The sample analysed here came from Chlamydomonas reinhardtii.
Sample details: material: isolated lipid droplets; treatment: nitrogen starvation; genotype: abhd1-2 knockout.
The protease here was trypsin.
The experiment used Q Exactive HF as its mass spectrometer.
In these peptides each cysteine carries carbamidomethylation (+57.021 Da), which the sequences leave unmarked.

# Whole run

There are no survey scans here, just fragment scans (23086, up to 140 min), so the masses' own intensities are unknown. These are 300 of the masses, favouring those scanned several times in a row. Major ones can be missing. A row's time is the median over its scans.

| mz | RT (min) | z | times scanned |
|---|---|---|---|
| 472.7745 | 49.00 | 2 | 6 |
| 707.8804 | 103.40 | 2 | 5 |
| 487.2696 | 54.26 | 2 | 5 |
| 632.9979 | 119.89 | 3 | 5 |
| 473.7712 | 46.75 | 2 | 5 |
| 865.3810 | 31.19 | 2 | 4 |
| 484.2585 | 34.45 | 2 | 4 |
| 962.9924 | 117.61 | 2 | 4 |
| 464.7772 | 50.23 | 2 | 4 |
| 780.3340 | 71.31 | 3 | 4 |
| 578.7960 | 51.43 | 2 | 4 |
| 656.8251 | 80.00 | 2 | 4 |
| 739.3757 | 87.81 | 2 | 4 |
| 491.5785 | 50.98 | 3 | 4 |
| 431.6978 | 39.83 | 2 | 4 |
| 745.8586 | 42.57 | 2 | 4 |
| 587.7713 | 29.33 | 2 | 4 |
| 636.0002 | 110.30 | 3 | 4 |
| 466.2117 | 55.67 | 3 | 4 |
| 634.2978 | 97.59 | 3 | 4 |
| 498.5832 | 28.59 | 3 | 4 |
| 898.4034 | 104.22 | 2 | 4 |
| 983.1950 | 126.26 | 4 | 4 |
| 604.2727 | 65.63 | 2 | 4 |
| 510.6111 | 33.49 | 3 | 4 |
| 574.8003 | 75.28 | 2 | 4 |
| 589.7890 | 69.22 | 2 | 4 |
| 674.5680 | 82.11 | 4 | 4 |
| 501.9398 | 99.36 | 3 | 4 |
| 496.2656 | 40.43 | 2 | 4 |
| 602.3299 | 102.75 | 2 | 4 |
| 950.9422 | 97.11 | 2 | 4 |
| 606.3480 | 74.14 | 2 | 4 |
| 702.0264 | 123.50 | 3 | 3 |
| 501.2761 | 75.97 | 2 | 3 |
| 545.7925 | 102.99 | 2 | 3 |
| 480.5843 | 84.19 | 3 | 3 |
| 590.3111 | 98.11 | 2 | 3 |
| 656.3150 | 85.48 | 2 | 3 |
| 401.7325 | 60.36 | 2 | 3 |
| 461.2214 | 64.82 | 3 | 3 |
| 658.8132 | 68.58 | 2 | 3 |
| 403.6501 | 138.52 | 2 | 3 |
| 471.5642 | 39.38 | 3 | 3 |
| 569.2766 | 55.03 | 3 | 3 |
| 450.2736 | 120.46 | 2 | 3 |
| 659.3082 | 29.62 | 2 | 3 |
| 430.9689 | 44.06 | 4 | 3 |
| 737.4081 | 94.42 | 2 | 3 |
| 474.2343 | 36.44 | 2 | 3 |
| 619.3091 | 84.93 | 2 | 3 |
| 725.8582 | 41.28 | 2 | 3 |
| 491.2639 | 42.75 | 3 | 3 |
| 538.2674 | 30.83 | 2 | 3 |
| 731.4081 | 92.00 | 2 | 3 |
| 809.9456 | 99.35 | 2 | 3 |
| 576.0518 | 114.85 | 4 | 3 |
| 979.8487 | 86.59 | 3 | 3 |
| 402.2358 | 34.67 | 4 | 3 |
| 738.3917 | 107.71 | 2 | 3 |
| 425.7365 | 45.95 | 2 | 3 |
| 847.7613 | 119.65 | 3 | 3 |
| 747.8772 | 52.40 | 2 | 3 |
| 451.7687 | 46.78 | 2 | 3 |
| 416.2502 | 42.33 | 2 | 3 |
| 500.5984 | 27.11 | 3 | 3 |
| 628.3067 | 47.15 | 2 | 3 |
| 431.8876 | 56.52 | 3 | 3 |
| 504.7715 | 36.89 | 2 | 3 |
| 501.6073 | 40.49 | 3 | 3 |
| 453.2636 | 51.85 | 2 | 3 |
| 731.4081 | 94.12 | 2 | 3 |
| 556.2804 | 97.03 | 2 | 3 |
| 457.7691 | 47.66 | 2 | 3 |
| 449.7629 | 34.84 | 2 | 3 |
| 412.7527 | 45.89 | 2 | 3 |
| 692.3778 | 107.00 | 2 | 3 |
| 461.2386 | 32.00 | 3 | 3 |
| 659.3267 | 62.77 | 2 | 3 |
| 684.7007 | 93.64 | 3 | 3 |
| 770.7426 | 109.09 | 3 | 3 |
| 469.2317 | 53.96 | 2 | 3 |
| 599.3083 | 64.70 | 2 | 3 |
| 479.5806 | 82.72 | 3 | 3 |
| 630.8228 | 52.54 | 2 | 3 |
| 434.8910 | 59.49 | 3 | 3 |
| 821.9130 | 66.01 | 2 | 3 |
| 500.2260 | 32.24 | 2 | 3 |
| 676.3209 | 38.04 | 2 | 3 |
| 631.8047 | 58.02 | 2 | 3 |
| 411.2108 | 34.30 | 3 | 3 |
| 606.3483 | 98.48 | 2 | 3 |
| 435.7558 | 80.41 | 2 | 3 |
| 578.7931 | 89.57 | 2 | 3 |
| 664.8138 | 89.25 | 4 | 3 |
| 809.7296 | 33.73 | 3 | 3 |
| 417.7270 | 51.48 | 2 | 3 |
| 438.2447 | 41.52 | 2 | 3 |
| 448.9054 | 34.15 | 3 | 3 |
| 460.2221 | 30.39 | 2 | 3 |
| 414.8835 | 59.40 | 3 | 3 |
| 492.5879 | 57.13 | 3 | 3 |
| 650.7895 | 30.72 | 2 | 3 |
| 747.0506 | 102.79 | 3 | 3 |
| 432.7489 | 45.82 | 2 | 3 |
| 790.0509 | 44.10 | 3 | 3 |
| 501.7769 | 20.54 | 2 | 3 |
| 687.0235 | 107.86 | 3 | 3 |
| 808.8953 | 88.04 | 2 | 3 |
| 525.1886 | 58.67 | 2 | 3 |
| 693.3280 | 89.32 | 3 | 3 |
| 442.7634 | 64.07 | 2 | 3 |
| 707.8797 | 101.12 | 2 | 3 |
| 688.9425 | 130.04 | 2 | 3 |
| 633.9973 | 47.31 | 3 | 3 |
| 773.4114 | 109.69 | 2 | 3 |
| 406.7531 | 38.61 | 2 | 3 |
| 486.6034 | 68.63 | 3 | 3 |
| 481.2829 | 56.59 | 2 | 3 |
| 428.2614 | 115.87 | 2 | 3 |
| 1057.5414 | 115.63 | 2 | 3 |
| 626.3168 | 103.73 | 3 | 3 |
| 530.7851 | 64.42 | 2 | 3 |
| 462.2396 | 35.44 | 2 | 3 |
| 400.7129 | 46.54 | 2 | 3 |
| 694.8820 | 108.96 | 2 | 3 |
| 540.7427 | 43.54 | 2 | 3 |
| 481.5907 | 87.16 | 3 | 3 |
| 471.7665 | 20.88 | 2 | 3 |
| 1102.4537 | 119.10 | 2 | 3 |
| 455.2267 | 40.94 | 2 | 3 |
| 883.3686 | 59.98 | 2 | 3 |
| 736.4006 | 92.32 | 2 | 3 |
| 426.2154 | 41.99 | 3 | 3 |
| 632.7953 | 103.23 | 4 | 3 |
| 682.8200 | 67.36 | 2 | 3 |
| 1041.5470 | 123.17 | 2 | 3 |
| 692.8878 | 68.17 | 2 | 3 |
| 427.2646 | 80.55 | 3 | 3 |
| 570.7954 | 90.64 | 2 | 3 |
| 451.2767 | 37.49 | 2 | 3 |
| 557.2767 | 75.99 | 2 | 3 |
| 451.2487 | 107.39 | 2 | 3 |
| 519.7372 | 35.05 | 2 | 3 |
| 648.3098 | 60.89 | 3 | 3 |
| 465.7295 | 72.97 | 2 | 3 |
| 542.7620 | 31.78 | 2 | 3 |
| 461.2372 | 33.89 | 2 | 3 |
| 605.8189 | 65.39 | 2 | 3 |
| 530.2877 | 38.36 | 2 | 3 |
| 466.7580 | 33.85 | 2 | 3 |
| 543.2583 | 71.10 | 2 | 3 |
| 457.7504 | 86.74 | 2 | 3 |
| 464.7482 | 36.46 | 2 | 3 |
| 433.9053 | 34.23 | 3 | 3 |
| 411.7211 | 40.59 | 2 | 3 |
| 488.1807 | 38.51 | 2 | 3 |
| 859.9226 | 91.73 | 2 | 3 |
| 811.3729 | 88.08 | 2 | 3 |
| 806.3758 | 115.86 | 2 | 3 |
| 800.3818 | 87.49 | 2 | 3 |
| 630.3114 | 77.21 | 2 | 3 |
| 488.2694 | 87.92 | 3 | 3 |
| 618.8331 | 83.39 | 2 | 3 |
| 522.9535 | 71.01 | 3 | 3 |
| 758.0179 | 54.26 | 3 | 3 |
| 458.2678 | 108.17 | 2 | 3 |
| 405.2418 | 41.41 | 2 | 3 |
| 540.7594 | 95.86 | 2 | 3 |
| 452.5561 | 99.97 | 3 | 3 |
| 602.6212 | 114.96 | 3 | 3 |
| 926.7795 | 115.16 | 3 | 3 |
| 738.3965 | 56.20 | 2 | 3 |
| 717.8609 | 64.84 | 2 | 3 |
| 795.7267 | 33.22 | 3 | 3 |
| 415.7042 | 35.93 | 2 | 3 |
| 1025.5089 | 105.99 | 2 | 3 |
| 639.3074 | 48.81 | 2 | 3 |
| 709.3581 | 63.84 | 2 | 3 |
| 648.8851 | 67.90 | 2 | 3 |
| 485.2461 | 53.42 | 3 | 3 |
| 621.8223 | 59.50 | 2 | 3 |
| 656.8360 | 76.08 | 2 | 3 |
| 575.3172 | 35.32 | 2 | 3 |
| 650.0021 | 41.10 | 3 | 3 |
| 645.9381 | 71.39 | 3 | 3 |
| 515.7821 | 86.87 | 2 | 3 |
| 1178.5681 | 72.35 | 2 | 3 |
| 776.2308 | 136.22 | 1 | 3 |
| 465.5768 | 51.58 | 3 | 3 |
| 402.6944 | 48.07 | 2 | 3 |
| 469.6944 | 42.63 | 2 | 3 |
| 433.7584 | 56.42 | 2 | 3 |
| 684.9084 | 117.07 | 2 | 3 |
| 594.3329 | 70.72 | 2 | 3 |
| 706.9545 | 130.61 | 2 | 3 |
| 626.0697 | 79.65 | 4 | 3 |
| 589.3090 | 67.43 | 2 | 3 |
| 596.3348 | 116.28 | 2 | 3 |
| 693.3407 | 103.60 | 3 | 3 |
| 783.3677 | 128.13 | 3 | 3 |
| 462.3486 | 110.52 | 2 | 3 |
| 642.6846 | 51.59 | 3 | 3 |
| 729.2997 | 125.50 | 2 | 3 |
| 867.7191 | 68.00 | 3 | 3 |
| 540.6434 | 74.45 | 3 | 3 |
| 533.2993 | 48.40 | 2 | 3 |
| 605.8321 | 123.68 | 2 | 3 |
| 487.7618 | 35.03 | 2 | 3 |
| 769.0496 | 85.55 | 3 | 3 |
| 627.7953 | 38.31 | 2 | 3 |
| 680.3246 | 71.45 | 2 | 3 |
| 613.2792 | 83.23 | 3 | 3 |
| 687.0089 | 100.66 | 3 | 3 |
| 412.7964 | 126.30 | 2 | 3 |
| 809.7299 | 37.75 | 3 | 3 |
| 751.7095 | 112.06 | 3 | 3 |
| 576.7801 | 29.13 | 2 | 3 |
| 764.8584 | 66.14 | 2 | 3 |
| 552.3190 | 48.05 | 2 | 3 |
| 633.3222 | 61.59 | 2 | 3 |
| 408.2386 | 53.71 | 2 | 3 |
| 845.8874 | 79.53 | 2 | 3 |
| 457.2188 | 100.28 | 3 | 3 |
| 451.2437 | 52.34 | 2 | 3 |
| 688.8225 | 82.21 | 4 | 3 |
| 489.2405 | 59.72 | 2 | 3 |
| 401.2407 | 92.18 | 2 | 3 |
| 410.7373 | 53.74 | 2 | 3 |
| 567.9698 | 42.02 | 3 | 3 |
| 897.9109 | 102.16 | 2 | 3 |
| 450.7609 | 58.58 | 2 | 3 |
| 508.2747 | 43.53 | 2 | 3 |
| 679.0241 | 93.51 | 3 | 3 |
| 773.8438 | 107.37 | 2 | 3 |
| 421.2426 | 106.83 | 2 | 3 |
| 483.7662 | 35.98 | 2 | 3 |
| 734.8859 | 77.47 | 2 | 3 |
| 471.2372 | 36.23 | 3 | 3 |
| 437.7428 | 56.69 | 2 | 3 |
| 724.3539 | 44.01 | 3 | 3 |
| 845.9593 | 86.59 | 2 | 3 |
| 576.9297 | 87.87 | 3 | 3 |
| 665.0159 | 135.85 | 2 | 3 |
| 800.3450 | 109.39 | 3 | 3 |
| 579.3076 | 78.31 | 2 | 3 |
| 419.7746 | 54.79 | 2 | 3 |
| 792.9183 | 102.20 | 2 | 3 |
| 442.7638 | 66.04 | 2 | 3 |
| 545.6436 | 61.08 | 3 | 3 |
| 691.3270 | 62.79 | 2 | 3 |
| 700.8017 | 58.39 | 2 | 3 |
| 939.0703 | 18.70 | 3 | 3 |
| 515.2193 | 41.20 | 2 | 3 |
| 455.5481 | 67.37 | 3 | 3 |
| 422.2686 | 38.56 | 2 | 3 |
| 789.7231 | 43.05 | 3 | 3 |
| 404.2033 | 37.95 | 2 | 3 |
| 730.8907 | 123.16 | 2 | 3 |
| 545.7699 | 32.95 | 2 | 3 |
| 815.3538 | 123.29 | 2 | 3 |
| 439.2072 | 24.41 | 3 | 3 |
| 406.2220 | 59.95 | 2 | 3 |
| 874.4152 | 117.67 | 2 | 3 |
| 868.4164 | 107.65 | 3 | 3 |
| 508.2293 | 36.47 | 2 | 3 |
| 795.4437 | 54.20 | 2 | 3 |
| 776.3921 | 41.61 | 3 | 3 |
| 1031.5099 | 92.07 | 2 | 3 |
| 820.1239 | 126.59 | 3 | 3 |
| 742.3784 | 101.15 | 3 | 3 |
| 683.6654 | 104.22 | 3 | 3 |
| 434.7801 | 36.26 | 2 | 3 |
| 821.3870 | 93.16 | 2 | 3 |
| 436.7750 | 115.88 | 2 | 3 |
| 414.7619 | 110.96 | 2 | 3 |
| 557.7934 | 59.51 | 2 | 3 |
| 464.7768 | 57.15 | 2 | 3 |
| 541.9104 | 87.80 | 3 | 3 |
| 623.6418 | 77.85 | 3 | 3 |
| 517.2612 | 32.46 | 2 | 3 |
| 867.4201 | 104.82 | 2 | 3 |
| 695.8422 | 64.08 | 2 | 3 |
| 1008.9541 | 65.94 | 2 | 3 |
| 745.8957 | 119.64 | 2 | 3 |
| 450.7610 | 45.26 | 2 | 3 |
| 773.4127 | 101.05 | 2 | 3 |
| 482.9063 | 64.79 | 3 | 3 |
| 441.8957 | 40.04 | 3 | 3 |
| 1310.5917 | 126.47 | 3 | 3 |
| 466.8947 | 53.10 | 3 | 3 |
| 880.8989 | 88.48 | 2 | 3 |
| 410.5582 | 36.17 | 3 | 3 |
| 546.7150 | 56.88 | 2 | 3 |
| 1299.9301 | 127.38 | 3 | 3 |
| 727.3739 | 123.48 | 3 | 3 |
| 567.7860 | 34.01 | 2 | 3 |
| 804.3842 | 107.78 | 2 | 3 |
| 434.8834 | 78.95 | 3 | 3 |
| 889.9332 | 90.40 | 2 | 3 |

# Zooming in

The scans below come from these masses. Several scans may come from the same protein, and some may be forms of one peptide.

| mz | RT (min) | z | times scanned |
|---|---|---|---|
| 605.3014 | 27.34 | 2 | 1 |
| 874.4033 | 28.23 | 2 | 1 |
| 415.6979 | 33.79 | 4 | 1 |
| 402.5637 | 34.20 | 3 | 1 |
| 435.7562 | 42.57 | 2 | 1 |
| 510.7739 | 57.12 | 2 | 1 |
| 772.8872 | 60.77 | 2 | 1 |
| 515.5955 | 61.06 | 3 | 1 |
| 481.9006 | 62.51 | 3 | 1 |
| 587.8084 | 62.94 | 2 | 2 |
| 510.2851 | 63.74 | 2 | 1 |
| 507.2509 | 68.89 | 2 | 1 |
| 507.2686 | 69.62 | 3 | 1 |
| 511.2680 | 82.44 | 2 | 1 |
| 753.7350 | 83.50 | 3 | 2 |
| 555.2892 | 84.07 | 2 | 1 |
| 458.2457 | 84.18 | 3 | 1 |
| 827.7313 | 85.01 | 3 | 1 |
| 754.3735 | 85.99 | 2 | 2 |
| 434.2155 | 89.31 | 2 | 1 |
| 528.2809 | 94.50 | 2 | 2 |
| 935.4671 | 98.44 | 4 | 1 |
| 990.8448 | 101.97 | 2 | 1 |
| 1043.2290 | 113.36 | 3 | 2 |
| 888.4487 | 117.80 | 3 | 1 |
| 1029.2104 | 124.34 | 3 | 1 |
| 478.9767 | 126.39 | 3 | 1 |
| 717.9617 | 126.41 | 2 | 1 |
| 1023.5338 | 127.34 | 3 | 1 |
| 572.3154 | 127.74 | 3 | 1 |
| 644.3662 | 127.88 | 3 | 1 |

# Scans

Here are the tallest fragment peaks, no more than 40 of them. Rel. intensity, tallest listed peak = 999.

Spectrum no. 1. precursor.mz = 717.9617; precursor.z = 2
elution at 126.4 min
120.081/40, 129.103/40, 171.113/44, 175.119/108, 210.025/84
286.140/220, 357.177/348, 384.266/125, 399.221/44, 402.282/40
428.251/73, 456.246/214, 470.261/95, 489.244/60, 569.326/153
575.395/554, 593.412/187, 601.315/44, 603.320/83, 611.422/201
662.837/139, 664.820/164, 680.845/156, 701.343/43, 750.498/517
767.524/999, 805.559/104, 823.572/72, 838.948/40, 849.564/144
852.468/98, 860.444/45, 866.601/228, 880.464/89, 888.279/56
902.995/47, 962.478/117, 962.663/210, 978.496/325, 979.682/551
Shortlist:
  AVDAVLVPLLLRR (0.99)
Protein: Uncharacterized protein (CHLRE_07g324750v5, A0A2K3DJB0)
Assignments:
b2	171.113
y1	175.119
b3	286.140
b4	357.177
y6^2+	384.266
int(DAVL)	399.221
a5	428.251
b5	456.246
b6	569.326
y10^2+	575.395
int(PLLLR)	593.412
y6-17	750.498
y6	767.524
y7-17	849.564
y7	866.601
y8	979.682

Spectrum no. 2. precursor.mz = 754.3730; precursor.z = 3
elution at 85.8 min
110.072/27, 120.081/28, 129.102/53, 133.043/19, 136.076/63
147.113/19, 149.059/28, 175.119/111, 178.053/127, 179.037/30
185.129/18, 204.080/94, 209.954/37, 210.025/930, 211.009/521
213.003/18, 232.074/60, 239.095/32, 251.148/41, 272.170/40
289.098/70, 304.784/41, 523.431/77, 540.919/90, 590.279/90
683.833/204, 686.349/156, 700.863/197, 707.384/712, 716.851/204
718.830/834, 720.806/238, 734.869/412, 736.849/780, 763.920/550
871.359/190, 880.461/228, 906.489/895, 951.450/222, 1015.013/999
Shortlist:
  CAGCGEVLPLQGGPYREGLAR via the M+1 peak (0.90)
Protein: ditrans,polycis-polyprenyl diphosphate synthase [(2E,6E)-farnesyldiphosphate specific] (CHLRE_17g699650v5, A0A2K3CNU5)
Assignments:
a1	133.043
imm. Y	136.076
y1	175.119
int(LA)	185.129
a2	204.080
b2	232.074
b3	289.098
y13^2+	707.384
y14^2+	763.920
y17^2+	906.489
y19^2+	1015.013

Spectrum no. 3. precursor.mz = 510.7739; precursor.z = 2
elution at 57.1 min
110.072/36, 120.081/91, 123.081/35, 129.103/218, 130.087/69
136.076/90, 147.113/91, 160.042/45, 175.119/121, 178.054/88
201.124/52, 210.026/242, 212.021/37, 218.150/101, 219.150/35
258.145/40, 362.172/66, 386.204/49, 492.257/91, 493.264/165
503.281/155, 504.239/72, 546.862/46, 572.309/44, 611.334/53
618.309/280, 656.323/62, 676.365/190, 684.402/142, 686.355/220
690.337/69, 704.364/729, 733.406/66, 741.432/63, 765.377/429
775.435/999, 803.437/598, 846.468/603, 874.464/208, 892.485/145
Shortlist:
  GVVFDVEQK (0.98)
Protein: Uncharacterized protein (CHLRE_02g092350v5, A8I9D0)
Assignments:
imm. F	120.081
a2	129.103
y1-17	130.087
y1	147.113
y2-17	258.145
int(VFD)	362.172
y3-18	386.204
y4	503.281
y5	618.309
y6	765.377

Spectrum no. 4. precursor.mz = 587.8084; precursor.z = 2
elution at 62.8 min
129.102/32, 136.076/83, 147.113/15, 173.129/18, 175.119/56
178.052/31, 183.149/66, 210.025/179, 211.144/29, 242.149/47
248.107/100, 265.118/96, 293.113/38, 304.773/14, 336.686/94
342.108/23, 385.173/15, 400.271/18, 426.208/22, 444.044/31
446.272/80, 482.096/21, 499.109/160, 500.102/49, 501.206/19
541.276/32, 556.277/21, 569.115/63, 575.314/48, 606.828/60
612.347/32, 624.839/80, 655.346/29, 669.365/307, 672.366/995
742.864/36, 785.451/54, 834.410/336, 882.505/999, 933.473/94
Shortlist:
  YEPLPEGTLR (0.99)
Protein: CAAX prenyl protease (CHLRE_07g356150v5, A0A2K3DLM4)
Assignments:
imm. Y	136.076
y1	175.119
int(PL-28)	183.149
int(PL)	211.144
a2	265.118
b2	293.113
y6^2+	336.686
int(PEGT)	385.173
y4	446.272
y5	575.314
y6-17	655.346
y6	672.366
y7	785.451
y8	882.505

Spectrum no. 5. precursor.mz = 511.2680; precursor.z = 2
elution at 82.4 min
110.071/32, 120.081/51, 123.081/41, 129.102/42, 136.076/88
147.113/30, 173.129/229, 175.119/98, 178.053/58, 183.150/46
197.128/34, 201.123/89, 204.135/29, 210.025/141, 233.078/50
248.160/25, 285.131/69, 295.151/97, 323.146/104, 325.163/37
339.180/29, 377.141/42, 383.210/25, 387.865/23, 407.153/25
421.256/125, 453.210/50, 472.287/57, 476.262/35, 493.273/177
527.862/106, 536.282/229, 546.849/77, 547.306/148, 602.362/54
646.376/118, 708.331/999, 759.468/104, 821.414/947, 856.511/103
Shortlist:
  SLIGDDFVR (0.95)
Protein: ABC transporter domain-containing protein (CHLRE_16g693203v5, A0A2K3CSF0)
Assignments:
imm. F	120.081
a2	173.129
y1	175.119
b2	201.123
y3	421.256
y4	536.282
y6	708.331
y7	821.414

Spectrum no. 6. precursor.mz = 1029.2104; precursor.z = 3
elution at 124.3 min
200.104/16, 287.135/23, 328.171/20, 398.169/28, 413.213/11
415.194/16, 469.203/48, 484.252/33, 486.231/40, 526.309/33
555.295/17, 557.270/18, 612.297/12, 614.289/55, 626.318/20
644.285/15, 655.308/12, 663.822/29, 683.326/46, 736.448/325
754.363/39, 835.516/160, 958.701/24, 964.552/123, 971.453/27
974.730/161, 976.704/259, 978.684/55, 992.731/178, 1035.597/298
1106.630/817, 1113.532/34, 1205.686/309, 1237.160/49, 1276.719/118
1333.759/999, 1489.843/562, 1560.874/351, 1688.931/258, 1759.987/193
Shortlist:
  QSAQAQSAAGAAAGGVAGAAGVGAVAAEVPLHLTR (0.99)
Protein: Uncharacterized protein (CHLRE_07g324750v5, A0A2K3DJB0)
Assignments:
int(AQ)	200.104
b3	287.135
b4-17	398.169
b4	415.194
b5-17	469.203
b5	486.231
y4	526.309
b6	614.289
y6	736.448
y7	835.516
y8	964.552
b11	971.453
y9	1035.597
y10	1106.630
b13	1113.532
y11	1205.686
y12	1276.719
y13	1333.759
y15	1489.843
y16	1560.874
y18	1688.931
y19	1759.987

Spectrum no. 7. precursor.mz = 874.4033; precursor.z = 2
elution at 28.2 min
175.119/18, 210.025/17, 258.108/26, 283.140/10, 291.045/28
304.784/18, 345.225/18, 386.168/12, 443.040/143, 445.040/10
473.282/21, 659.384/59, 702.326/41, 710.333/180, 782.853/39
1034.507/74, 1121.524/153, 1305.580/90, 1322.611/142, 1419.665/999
Shortlist:
  EAGAPSNSCSQSVQAVR (0.99)
Protein: ditrans,polycis-polyprenyl diphosphate synthase [(2E,6E)-farnesyldiphosphate specific] (CHLRE_17g699650v5, A0A2K3CNU5)
Assignments:
y1	175.119
b3	258.108
y3	345.225
int(PSNS)	386.168
y4	473.282
y6	659.384
y13^2+	710.333
y9	1034.507
y10	1121.524
y12-17	1305.580
y12	1322.611
y13	1419.665

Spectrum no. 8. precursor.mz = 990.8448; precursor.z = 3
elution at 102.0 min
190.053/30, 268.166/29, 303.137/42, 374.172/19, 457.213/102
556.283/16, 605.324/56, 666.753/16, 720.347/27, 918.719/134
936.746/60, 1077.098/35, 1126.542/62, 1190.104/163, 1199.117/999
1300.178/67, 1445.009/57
Shortlist:
  (+42.01)-M(+15.99)LATVPATASQGLNVSRPAVLDDGSDAKK (0.60)
Protein: AB hydrolase-1 domain-containing protein (CHLRE_11g481250v5, A0A2K3D8Q3), if the peptide is right
Assignments:
b1	190.053
int(VPA)	268.166
b2	303.137
b3	374.172
b4-18	457.213
b5-18	556.283
y6	605.324
y7	720.347
y24-18^2+	1190.104
y24^2+	1199.117

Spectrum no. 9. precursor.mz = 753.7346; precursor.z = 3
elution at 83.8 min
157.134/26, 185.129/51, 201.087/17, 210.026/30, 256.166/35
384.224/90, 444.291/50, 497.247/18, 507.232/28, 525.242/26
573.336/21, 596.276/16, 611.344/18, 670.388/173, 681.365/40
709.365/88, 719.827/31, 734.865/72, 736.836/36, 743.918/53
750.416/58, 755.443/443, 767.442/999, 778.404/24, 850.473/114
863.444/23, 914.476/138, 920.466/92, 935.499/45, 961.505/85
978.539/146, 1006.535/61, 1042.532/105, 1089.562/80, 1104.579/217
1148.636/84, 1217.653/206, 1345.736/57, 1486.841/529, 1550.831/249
Shortlist:
  LAAASASHPLQGIQM(+15.99)PPEGVLR (0.90)
Protein: Uncharacterized protein (CHLRE_07g324750v5, A0A2K3DJB0)
Assignments:
a2	157.134
b2	185.129
b3	256.166
y7^2+	384.224
y4	444.291
y5	573.336
y6	670.388
a8	681.365
b8	709.365
y7-17	750.416
y7	767.442
y8-64	850.473
y8	914.476
y9-64	978.539
y9	1042.532
b12	1104.579
y11-64	1148.636
b13	1217.653
y14-64	1486.841
y14	1550.831

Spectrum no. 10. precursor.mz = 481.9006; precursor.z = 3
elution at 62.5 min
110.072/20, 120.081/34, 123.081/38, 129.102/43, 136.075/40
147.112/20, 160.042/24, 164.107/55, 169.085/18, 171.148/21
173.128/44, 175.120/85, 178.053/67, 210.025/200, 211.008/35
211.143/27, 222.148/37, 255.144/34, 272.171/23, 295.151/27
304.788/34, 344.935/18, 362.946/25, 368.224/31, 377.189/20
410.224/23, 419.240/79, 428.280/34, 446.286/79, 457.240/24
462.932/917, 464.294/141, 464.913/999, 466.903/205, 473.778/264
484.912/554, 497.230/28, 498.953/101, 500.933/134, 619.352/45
Shortlist: unassigned

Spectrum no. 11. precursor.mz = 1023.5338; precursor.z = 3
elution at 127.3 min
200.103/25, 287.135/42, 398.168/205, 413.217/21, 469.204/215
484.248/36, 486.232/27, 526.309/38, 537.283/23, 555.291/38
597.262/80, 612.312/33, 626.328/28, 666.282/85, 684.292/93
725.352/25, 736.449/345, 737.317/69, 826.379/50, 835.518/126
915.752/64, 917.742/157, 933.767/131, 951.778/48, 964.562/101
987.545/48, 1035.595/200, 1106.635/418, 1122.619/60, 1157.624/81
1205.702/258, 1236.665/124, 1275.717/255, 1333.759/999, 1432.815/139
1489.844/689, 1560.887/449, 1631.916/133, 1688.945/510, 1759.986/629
Relative to scan 6, the neutral mass is about 17.03 Da lighter. Shared peaks include that scan's y9, y10, y11, y13, y15, y16, y18 and y19. Shifted by that mass: that scan's b4 to 398.168, b5 to 469.204, b6 to 597.262.
Shortlist:
  (-17.03)-QSAQAQSAAGAAAGGVAGAAGVGAVAAEVPLHLTR (0.99)
Protein: Uncharacterized protein (CHLRE_07g324750v5, A0A2K3DJB0)
Assignments:
int(AQ)	200.103
int(SAQ)	287.135
b4	398.168
b5	469.204
y4	526.309
b6	597.262
b7-18	666.282
b7	684.292
y6	736.449
b8-18	737.317
b9	826.379
y7	835.518
y8	964.562
y9	1035.595
y10	1106.635
y27^2+	1157.624
y11	1205.702
y29^2+	1236.665
y13	1333.759
y14	1432.815
y15	1489.844
y16	1560.887
y17	1631.916
y18	1688.945
y19	1759.986

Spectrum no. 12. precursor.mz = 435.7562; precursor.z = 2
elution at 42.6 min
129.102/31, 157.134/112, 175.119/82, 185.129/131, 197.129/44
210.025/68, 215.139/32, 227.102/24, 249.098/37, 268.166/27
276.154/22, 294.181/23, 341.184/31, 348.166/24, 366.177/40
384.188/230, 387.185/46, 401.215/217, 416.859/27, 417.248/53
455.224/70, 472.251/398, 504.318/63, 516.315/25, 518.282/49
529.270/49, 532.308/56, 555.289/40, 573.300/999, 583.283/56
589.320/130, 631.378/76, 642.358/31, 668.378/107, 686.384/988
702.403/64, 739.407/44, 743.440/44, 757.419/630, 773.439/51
Shortlist:
  LALTAPER (0.99)
Protein: AB hydrolase-1 domain-containing protein (CHLRE_11g481250v5, A0A2K3D8Q3)
Assignments:
a2	157.134
y1	175.119
b2	185.129
int(LT-18)	197.129
int(LT)	215.139
int(PE)	227.102
y3-17	384.188
y3	401.215
y4-17	455.224
y4	472.251
y5-18	555.289
y5	573.300
y6-18	668.378
y6	686.384
y7-18	739.407
y7	757.419

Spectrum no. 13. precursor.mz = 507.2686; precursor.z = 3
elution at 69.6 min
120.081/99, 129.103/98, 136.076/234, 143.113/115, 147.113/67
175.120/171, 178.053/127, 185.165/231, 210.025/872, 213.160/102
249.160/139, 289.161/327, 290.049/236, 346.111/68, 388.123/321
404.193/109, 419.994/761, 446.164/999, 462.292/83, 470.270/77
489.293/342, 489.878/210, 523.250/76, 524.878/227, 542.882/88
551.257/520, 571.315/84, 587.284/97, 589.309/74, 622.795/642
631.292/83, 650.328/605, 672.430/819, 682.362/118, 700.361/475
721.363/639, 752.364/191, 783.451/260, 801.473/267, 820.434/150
Shortlist:
  GGKSAGLEVAVFDNR (0.99)
Protein: AB hydrolase-1 domain-containing protein (CHLRE_11g481250v5, A0A2K3D8Q3)
Assignments:
imm. F	120.081
y1	175.120
y2	289.161
y3	404.193
y4	551.257
b7	571.315
y5	650.328
b8-18	682.362
b8	700.361
y6	721.363
y7	820.434

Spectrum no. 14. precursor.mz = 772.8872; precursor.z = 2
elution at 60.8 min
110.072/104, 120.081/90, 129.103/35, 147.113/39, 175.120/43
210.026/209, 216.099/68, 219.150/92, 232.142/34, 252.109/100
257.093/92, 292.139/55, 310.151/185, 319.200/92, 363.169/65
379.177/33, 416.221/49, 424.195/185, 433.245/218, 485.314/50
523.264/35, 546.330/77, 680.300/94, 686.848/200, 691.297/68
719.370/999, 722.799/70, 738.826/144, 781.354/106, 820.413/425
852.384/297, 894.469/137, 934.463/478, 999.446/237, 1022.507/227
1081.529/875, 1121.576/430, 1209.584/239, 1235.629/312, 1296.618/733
Shortlist:
  TAHNVEEAFINTAK (0.99)
Protein: GTP-binding protein YPTC4 (YPTC4, Q39570)
Assignments:
imm. H	110.072
imm. F	120.081
y1-18	129.103
y1	147.113
b3-18	292.139
b3	310.151
y3	319.200
y4-17	416.221
b4	424.195
y4	433.245
b5	523.264
y5	546.330
y12^2+	686.848
b7	781.354
b8	852.384
b9	999.446
y9	1022.507
y10	1121.576
y11	1235.629

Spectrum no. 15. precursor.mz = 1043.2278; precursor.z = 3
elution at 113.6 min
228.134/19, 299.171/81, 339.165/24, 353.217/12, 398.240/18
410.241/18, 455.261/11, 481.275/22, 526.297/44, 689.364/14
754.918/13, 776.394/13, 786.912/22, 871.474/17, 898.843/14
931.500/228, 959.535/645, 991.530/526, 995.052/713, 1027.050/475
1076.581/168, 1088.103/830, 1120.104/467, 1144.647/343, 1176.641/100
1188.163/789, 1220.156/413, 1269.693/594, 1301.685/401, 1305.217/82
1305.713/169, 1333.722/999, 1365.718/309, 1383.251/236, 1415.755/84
Shortlist:
  AVQVGAYSLSVAPLAQPAVAM(+15.99)RPPPPPSPSR (0.90)
Protein: Uncharacterized protein (CHLRE_07g324750v5, A0A2K3DJB0)
Assignments:
int(VGA)	228.134
b3	299.171
int(APLA)	353.217
b4	398.240
int(PLAQ)	410.241
b5	455.261
b6	526.297
b7	689.364
y15-64^2+	754.918
b8	776.394
y15^2+	786.912
b9-18	871.474
y9	931.500
y19-64^2+	959.535
y19^2+	991.530
y20-64^2+	995.052
y20^2+	1027.050
y21^2+	1076.581
y22-64^2+	1088.103
y22^2+	1120.104
y23-64^2+	1144.647
y23^2+	1176.641
y24-64^2+	1188.163
y24^2+	1220.156
y25-64^2+	1269.693
y25^2+	1301.685
y27-64^2+	1333.722
y27^2+	1365.718

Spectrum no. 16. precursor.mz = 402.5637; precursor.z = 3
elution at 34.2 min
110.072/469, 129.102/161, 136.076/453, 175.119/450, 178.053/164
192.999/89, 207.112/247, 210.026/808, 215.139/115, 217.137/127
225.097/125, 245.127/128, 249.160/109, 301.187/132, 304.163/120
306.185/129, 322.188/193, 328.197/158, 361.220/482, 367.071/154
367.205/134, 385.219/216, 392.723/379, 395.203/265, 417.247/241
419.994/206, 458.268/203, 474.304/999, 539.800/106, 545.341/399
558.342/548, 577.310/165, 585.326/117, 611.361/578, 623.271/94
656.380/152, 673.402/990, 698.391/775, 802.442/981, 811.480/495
Shortlist:
  HSAVLSHLVSR (0.99)
Protein: Serine aminopeptidase S33 domain-containing protein (CHLRE_17g718600v5, A0A2K3CQ50)
Assignments:
imm. H	110.072
y1	175.119
b2	225.097
y2-17	245.127
y5^2+	306.185
y3	361.220
b4	395.203
y4	474.304
b6-18	577.310
y5	611.361
y6	698.391
y7	811.480

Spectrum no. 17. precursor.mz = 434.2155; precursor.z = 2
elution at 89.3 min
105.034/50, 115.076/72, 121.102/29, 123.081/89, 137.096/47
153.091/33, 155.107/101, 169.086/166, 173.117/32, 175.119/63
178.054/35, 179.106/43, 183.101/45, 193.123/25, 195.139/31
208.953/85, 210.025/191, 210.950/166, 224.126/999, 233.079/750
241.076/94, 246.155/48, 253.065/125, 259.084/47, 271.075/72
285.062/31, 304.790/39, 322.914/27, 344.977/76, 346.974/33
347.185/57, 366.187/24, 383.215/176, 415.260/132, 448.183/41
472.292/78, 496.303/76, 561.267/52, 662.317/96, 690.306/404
Shortlist:
  M(+15.99)HSLHAR (0.75)
Protein: Mac1 (CHLRE_09g389615v5, A0A172WYN8), if the peptide is right
Assignments:
y1	175.119
y2	246.155
y3-17	366.187
y3	383.215
y4	496.303

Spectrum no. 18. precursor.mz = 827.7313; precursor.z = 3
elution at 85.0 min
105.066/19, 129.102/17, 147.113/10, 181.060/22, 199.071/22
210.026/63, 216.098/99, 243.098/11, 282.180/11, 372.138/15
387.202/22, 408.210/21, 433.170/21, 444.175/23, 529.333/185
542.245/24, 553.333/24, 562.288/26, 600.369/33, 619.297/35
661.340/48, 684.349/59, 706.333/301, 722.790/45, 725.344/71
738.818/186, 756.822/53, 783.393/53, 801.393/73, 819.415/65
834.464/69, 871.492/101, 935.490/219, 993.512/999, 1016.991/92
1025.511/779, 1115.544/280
Shortlist:
  SQTDPPGYDASIAKDPIGM(+15.99)LSSSK (0.90)
Protein: ER membrane protein complex subunit 4 (CHLRE_07g351700v5, A0A2K3DLB9)
Assignments:
y1-18	129.102
y1	147.113
b2-17	199.071
b2	216.098
y4	408.210
int(PGYD)	433.170
y7	725.344
y9-64	871.492
y9	935.490
y20-64^2+	993.512
y20-17^2+	1016.991
y20^2+	1025.511

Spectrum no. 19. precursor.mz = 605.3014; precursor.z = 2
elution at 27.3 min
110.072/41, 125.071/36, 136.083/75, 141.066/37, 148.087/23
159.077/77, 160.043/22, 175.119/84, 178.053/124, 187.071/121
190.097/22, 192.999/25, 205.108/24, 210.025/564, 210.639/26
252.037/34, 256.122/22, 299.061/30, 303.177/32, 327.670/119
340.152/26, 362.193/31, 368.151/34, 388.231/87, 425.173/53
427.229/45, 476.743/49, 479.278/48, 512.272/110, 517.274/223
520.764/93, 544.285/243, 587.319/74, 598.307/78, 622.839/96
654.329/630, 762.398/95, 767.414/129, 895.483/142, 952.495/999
Shortlist:
  DAAGGALHEAAAR (0.99)
Protein: Uncharacterized protein (CHLRE_06g255050v5, A0A2K3DMB0)
Assignments:
imm. H	110.072
a2	159.077
y1	175.119
b2	187.071
y6^2+	327.670
y4	388.231
b6-18	425.173
y11^2+	512.272
y5	517.274
y6	654.329
y7	767.414
y9	895.483
y10	952.495

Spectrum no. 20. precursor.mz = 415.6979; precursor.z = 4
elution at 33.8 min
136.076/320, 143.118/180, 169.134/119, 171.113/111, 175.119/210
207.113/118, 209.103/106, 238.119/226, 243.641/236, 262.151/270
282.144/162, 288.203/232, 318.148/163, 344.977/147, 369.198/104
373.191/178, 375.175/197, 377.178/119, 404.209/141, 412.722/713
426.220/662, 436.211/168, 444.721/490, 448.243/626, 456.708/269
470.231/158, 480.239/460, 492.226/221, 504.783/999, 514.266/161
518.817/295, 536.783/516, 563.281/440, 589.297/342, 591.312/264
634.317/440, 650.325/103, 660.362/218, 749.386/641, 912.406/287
Shortlist:
  LGM(+15.99)PVYAYDAHGHGR (0.99)
Protein: Serine aminopeptidase S33 domain-containing protein (CHLRE_17g718600v5, A0A2K3CQ50)
Assignments:
imm. Y	136.076
a2	143.118
b2	171.113
y1	175.119
y5^2+	282.144
b3	318.148
y3	369.198
y7^2+	375.175
y4	426.220
y8^2+	456.708
y9^2+	492.226
b5	514.266
y5	563.281
y6	634.317
y8	912.406

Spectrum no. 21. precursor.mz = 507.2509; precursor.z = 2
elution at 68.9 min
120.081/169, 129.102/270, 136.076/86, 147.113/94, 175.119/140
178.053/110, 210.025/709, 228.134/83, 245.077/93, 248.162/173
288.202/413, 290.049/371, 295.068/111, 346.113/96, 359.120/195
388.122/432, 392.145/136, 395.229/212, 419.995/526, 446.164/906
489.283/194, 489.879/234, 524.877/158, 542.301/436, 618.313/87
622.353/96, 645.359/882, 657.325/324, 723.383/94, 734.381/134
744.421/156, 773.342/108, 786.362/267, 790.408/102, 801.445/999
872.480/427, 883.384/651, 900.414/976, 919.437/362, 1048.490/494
Shortlist:
  INEDFFTK (0.99)
Protein: Endoplasmic reticulum-Golgi intermediate compartment protein 3 (CHLRE_13g579850v5, A0A2K3D097)
Assignments:
imm. F	120.081
y1-18	129.102
y1	147.113
b2	228.134
y2	248.162
int(NED)	359.120
int(EDF)	392.145
y3	395.229
y4	542.301
y5	657.325
y6	786.362
y7-17	883.384
y7	900.414
Looks chimeric with: AAAGVLEDLR/2 at m/z 507.78, with y1 175.119, y2 288.202, y5 645.359, y6 744.421, y7 801.445, y8 872.480

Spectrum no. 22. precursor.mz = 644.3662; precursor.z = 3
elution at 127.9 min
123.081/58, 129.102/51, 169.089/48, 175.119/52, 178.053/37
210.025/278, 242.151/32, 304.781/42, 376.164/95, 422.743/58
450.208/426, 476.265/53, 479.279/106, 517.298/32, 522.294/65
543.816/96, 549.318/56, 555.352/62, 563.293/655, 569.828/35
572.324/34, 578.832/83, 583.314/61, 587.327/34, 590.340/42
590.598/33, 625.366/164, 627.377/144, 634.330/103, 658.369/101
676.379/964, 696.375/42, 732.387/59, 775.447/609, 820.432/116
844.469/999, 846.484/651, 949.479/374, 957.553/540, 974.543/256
Shortlist:
  LPHQLSPALQAVLLGW(+31.99)R (0.90)
Protein: Uncharacterized protein (CHLRE_07g324750v5, A0A2K3DJB0)
Assignments:
y1	175.119
int(QL)	242.151
y2-17	376.164
b8^2+	422.743
y3	450.208
b4	476.265
b9^2+	479.279
y4	563.293
b11-18^2+	569.828
b5-17	572.324
b11^2+	578.832
b6-18	658.369
b6	676.379
y6	775.447
b8	844.469
y7	846.484
b9	957.553
y8	974.543

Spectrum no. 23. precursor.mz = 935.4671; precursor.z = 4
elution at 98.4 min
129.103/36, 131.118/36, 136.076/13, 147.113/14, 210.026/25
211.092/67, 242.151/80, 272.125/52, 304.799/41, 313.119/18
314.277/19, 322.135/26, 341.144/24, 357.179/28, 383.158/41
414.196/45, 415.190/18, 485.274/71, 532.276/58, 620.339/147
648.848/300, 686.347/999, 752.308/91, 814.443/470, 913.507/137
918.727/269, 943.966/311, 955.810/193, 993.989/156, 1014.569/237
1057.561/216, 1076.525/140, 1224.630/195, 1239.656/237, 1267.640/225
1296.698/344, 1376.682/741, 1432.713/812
Shortlist:
  IQDGVFDVSNESYGIKVGYGAGNAGPQTVKPGEGGAAK via the M+1 peak (0.90)
Protein: a variant or close relative of GTP-binding protein YPTC4 (YPTC4, Q39570)
Assignments:
y1-18	129.103
imm. Y	136.076
y1	147.113
b2	242.151
int(DGV)	272.125
int(PGEG)	341.144
b3	357.179
b4	414.196
y6	532.276
y13^2+	620.339
y14^2+	648.848
y8	686.347
y9	814.443
y10	913.507
y21^2+	943.966
y11	1014.569
y23^2+	1057.561
y13	1239.656
y27^2+	1267.640
y14	1296.698
y30^2+	1432.713

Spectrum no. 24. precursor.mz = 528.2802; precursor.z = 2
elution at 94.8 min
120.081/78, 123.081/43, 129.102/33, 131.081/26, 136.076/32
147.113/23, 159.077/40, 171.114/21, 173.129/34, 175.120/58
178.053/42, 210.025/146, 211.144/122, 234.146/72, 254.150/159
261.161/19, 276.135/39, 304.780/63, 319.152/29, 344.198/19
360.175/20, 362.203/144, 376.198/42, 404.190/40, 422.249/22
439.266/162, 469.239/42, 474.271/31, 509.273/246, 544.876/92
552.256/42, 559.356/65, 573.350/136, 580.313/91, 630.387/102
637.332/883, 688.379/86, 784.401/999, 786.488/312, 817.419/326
Shortlist:
  ASLFGAFGASK (0.99)
Protein: Mitochondrial carrier protein (CHLRE_06g295400v5, A0A2K3DQJ3)
Assignments:
imm. F	120.081
y1-18	129.102
a2	131.081
y1	147.113
b2	159.077
y2	234.146
b3-18	254.150
int(LF)	261.161
int(FGA)	276.135
y4	362.203
y5	509.273
y6	580.313
y7	637.332
y8	784.401

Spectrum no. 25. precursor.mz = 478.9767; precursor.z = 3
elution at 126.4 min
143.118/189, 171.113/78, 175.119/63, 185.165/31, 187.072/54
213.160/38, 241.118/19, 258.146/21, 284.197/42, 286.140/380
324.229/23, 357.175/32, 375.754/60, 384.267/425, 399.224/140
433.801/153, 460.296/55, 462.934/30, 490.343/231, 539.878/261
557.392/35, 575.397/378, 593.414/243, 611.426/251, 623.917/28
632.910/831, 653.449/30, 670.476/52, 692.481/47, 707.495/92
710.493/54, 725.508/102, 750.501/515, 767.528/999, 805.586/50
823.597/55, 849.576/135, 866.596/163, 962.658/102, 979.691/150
Same neutral mass as scan 1, in a different charge state and at about the same time. Shared peaks include scan 1's b2, b3, b4, y1, y6, y6^2+, y7 and y10^2+.
Shortlist:
  AVDAVLVPLLLRR (0.99)
Protein: Uncharacterized protein (CHLRE_07g324750v5, A0A2K3DJB0)
Assignments:
a2	143.118
b2	171.113
y1	175.119
int(VL-28)	185.165
int(DA)	187.072
int(VL)	213.160
a3	258.146
int(AVL)	284.197
b3	286.140
int(PLL)	324.229
b4	357.175
y6-17^2+	375.754
y6^2+	384.267
int(DAVL)	399.224
y7^2+	433.801
y8^2+	490.343
y9^2+	539.878
y4	557.392
y10^2+	575.397
int(PLLLR)	593.414
y11^2+	632.910
y5-17	653.449
y5	670.476
y6-17	750.501
y6	767.528
y7-17	849.576
y7	866.596
y8-17	962.658

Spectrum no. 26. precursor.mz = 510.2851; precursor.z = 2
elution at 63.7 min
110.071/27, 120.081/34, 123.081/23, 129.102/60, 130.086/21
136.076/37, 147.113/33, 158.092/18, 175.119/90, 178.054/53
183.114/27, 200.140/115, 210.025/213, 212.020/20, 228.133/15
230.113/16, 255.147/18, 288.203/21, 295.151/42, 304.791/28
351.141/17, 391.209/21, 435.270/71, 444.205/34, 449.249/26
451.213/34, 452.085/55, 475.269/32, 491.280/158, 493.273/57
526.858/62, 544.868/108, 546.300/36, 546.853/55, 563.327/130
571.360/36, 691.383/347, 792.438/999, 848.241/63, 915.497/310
Shortlist:
  NLTQQFIR (0.99)
Protein: Uncharacterized protein (CHLRE_12g507450v5, A8IK60)
Assignments:
imm. F	120.081
y1-17	158.092
y1	175.119
a2	200.140
b2	228.133
int(TQ)	230.113
y2	288.203
y3	435.270
y4-17	546.300
y4	563.327
y5	691.383
y6	792.438

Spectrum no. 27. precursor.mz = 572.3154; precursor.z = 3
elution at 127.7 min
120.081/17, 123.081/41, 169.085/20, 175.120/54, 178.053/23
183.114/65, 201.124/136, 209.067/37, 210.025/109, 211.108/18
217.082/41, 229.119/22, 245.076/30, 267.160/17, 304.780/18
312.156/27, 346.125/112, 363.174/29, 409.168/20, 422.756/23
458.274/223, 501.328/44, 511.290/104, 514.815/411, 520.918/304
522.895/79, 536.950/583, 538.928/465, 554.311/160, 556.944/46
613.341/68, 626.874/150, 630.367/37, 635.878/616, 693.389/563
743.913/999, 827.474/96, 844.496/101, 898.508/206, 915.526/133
Shortlist:
  EVTDELLATLEAVRR (0.99)
Protein: AB hydrolase-1 domain-containing protein (CHLRE_11g481250v5, A0A2K3D8Q3)
Assignments:
y1	175.120
a2	201.124
b2-18	211.108
int(TD)	217.082
b2	229.119
int(DE)	245.076
b3-18	312.156
int(TDE)	346.125
y7^2+	422.756
y8^2+	458.274
y4	501.328
y9^2+	514.815
y5-17	613.341
y11-18^2+	626.874
y5	630.367
y11^2+	635.878
y12^2+	693.389
y13^2+	743.913
y7-17	827.474
y7	844.496
y8-17	898.508
y8	915.526

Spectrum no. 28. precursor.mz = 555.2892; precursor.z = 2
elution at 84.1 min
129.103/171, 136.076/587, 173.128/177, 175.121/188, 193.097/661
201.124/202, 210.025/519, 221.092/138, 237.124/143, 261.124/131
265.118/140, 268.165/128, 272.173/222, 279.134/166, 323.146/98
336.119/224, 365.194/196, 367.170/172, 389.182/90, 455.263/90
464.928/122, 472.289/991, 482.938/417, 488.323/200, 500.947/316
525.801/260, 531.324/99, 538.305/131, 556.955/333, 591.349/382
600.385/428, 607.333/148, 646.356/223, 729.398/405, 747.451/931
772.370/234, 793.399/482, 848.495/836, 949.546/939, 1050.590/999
Shortlist:
  TTLM(+15.99)DVLSGR via the M+1 peak (0.75)
Protein: ABC transporter domain-containing protein (CHLRE_16g693203v5, A0A2K3CSF0), if the peptide is right
Assignments:
y1	175.121
y5	531.324
y6	646.356
y7	793.399

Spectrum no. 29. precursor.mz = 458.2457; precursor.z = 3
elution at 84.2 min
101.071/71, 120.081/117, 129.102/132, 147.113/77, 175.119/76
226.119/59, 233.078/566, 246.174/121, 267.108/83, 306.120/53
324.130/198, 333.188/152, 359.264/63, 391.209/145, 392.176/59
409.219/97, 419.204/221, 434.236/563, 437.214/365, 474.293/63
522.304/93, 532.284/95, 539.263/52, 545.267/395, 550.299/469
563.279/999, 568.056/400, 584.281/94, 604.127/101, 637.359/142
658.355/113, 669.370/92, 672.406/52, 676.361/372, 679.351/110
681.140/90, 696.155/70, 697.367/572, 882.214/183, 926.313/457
Shortlist:
  EHGLIFLETSAR (0.99)
Protein: GTP-binding protein YPTC4 (YPTC4, Q39570)
Assignments:
imm. F	120.081
y1	175.119
b2	267.108
b3-18	306.120
b3	324.130
y3	333.188
a4	409.219
b4-18	419.204
y4	434.236
b4	437.214
a5	522.304
b5-18	532.284
y5-18	545.267
b5	550.299
y5	563.279
y6-18	658.355
a6	669.370
y6	676.361
b6-18	679.351
b6	697.367

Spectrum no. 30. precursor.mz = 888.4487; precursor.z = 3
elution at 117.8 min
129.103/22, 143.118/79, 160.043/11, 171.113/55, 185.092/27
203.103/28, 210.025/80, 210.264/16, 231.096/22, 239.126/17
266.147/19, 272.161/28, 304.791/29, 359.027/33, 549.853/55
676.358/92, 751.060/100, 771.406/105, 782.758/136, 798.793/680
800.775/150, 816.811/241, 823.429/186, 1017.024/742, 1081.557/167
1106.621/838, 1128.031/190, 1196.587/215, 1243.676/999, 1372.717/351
Shortlist:
  AVTTEEGEQFAKEHGLIFLETSAR (0.90)
Protein: GTP-binding protein YPTC4 (YPTC4, Q39570)
Assignments:
a2	143.118
b2	171.113
int(TT-18)	185.092
int(TT)	203.103
int(TE)	231.096
b3	272.161
y6	676.358
y7	823.429
y18^2+	1017.024
y19^2+	1081.557
y10	1106.621
y21^2+	1196.587
y11	1243.676
y12	1372.717

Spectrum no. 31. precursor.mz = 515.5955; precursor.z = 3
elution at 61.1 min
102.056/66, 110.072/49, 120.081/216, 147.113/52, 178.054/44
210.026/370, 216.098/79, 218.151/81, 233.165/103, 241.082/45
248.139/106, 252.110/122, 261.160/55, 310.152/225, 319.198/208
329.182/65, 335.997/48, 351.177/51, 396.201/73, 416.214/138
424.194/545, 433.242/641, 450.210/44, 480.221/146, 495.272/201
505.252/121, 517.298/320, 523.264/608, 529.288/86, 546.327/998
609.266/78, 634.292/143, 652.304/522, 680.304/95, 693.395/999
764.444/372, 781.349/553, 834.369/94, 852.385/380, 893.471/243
The same neutral mass as scan 14, at another charge and at about the same time. Recurring here: that scan's b4, b5, b7, b8, y1, y3, y4 and y5.
Shortlist:
  TAHNVEEAFINTAK (0.99)
Protein: GTP-binding protein YPTC4 (YPTC4, Q39570)
Assignments:
imm. E	102.056
imm. H	110.072
imm. F	120.081
y1	147.113
int(NT)	216.098
y2	218.151
int(FI-28)	233.165
int(HN)	252.110
int(FI)	261.160
b3	310.152
y3	319.198
int(INT)	329.182
int(HNV)	351.177
a4	396.201
y4-17	416.214
b4	424.194
y4	433.242
int(HNVE)	480.221
a5	495.272
b5-18	505.252
b5	523.264
y5	546.327
b6-18	634.292
b6	652.304
y6	693.395
b7	781.349
b8-18	834.369
b8	852.385
y8	893.471

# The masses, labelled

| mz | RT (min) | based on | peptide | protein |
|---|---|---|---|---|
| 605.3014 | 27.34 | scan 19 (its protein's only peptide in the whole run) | DAAGGALHEAAAR | Uncharacterized protein (A0A2K3DMB0) (rests on one peptide) |
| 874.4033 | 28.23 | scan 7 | EAGAPSNSCSQSVQAVR | ditrans,polycis-polyprenyl diphosphate synthase [(2E,6E)-farnesyldiphosphate specific] (A0A2K3CNU5) |
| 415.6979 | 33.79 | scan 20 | LGM(+15.99)PVYAYDAHGHGR | Serine aminopeptidase S33 domain-containing protein (A0A2K3CQ50) |
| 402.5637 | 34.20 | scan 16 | HSAVLSHLVSR | Serine aminopeptidase S33 domain-containing protein (A0A2K3CQ50) |
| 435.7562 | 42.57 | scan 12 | LALTAPER | AB hydrolase-1 domain-containing protein (A0A2K3D8Q3) |
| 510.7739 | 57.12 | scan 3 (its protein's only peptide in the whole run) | GVVFDVEQK | Uncharacterized protein (A8I9D0) (rests on one peptide) |
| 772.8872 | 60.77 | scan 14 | TAHNVEEAFINTAK | YPTC4 |
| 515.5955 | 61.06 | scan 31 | TAHNVEEAFINTAK | YPTC4 |
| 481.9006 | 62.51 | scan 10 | no label | - |
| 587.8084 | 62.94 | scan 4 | YEPLPEGTLR | CAAX prenyl protease (A0A2K3DLM4) |
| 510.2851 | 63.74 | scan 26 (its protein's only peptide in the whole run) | NLTQQFIR | Uncharacterized protein (A8IK60) (rests on one peptide) |
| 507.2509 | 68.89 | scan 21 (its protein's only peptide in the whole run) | INEDFFTK | Endoplasmic reticulum-Golgi intermediate compartment protein 3 (A0A2K3D097) (rests on one peptide) |
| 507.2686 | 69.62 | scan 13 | GGKSAGLEVAVFDNR | AB hydrolase-1 domain-containing protein (A0A2K3D8Q3) |
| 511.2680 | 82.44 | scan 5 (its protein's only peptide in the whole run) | SLIGDDFVR | ABC transporter domain-containing protein (A0A2K3CSF0) (rests on one peptide) |
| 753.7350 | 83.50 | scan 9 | LAAASASHPLQGIQM(+15.99)PPEGVLR | Uncharacterized protein (A0A2K3DJB0) |
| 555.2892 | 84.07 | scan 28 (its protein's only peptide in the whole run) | TTLM(+15.99)DVLSGR via the M+1 peak (uncertain) | ABC transporter domain-containing protein (A0A2K3CSF0), if the peptide is right (rests on one peptide) |
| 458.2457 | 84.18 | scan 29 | EHGLIFLETSAR | YPTC4 |
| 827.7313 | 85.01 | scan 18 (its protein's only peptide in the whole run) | SQTDPPGYDASIAKDPIGM(+15.99)LSSSK | ER membrane protein complex subunit 4 (A0A2K3DLB9) (rests on one peptide) |
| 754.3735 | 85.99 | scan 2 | CAGCGEVLPLQGGPYREGLAR via the M+1 peak | ditrans,polycis-polyprenyl diphosphate synthase [(2E,6E)-farnesyldiphosphate specific] (A0A2K3CNU5) |
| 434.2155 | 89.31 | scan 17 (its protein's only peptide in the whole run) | M(+15.99)HSLHAR (uncertain) | Mac1 (A0A172WYN8), if the peptide is right (rests on one peptide) |
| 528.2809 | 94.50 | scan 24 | ASLFGAFGASK | Mitochondrial carrier protein (A0A2K3DQJ3) |
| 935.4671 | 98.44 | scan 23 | IQDGVFDVSNESYGIKVGYGAGNAGPQTVKPGEGGAAK via the M+1 peak | a variant or close relative of YPTC4 |
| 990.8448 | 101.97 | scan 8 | (+42.01)-M(+15.99)LATVPATASQGLNVSRPAVLDDGSDAKK (uncertain) | AB hydrolase-1 domain-containing protein (A0A2K3D8Q3), if the peptide is right |
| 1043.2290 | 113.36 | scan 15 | AVQVGAYSLSVAPLAQPAVAM(+15.99)RPPPPPSPSR | Uncharacterized protein (A0A2K3DJB0) |
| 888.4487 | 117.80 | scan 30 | AVTTEEGEQFAKEHGLIFLETSAR | YPTC4 |
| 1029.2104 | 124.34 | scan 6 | QSAQAQSAAGAAAGGVAGAAGVGAVAAEVPLHLTR | Uncharacterized protein (A0A2K3DJB0) |
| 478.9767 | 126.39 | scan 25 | AVDAVLVPLLLRR | Uncharacterized protein (A0A2K3DJB0) |
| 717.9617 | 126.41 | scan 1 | AVDAVLVPLLLRR | Uncharacterized protein (A0A2K3DJB0) |
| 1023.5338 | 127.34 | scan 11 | (-17.03)-QSAQAQSAAGAAAGGVAGAAGVGAVAAEVPLHLTR | Uncharacterized protein (A0A2K3DJB0) |
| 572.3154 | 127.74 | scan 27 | EVTDELLATLEAVRR | AB hydrolase-1 domain-containing protein (A0A2K3D8Q3) |
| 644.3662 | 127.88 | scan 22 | LPHQLSPALQAVLLGW(+31.99)R | Uncharacterized protein (A0A2K3DJB0) |

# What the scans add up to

- Scans 1, 6, 9, 11, 15, 22 and 25: 5 peptides of Uncharacterized protein (CHLRE_07g324750v5, A0A2K3DJB0). These scans cover residues 30-51, 67-83, 135-165, 197-231 and 368-380 of its 382 residues.
- Scans 2 and 7: 2 peptides of ditrans,polycis-polyprenyl diphosphate synthase [(2E,6E)-farnesyldiphosphate specific] (CHLRE_17g699650v5, A0A2K3CNU5). These scans cover residues 47-63 and 192-212 of its 284 residues.
- Scans 12, 13 and 27: 3 peptides of AB hydrolase-1 domain-containing protein (CHLRE_11g481250v5, A0A2K3D8Q3). These scans cover residues 107-121, 171-178 and 336-350 of its 381 residues. Scan 8 may belong here too.
- Scans 14, 23, 29, 30 and 31: 4 peptides of GTP-binding protein YPTC4 (YPTC4, Q39570) or of its close relatives.
- Scans 16 and 20: 2 peptides of Serine aminopeptidase S33 domain-containing protein (CHLRE_17g718600v5, A0A2K3CQ50). These scans cover residues 70-95 of its 352 residues.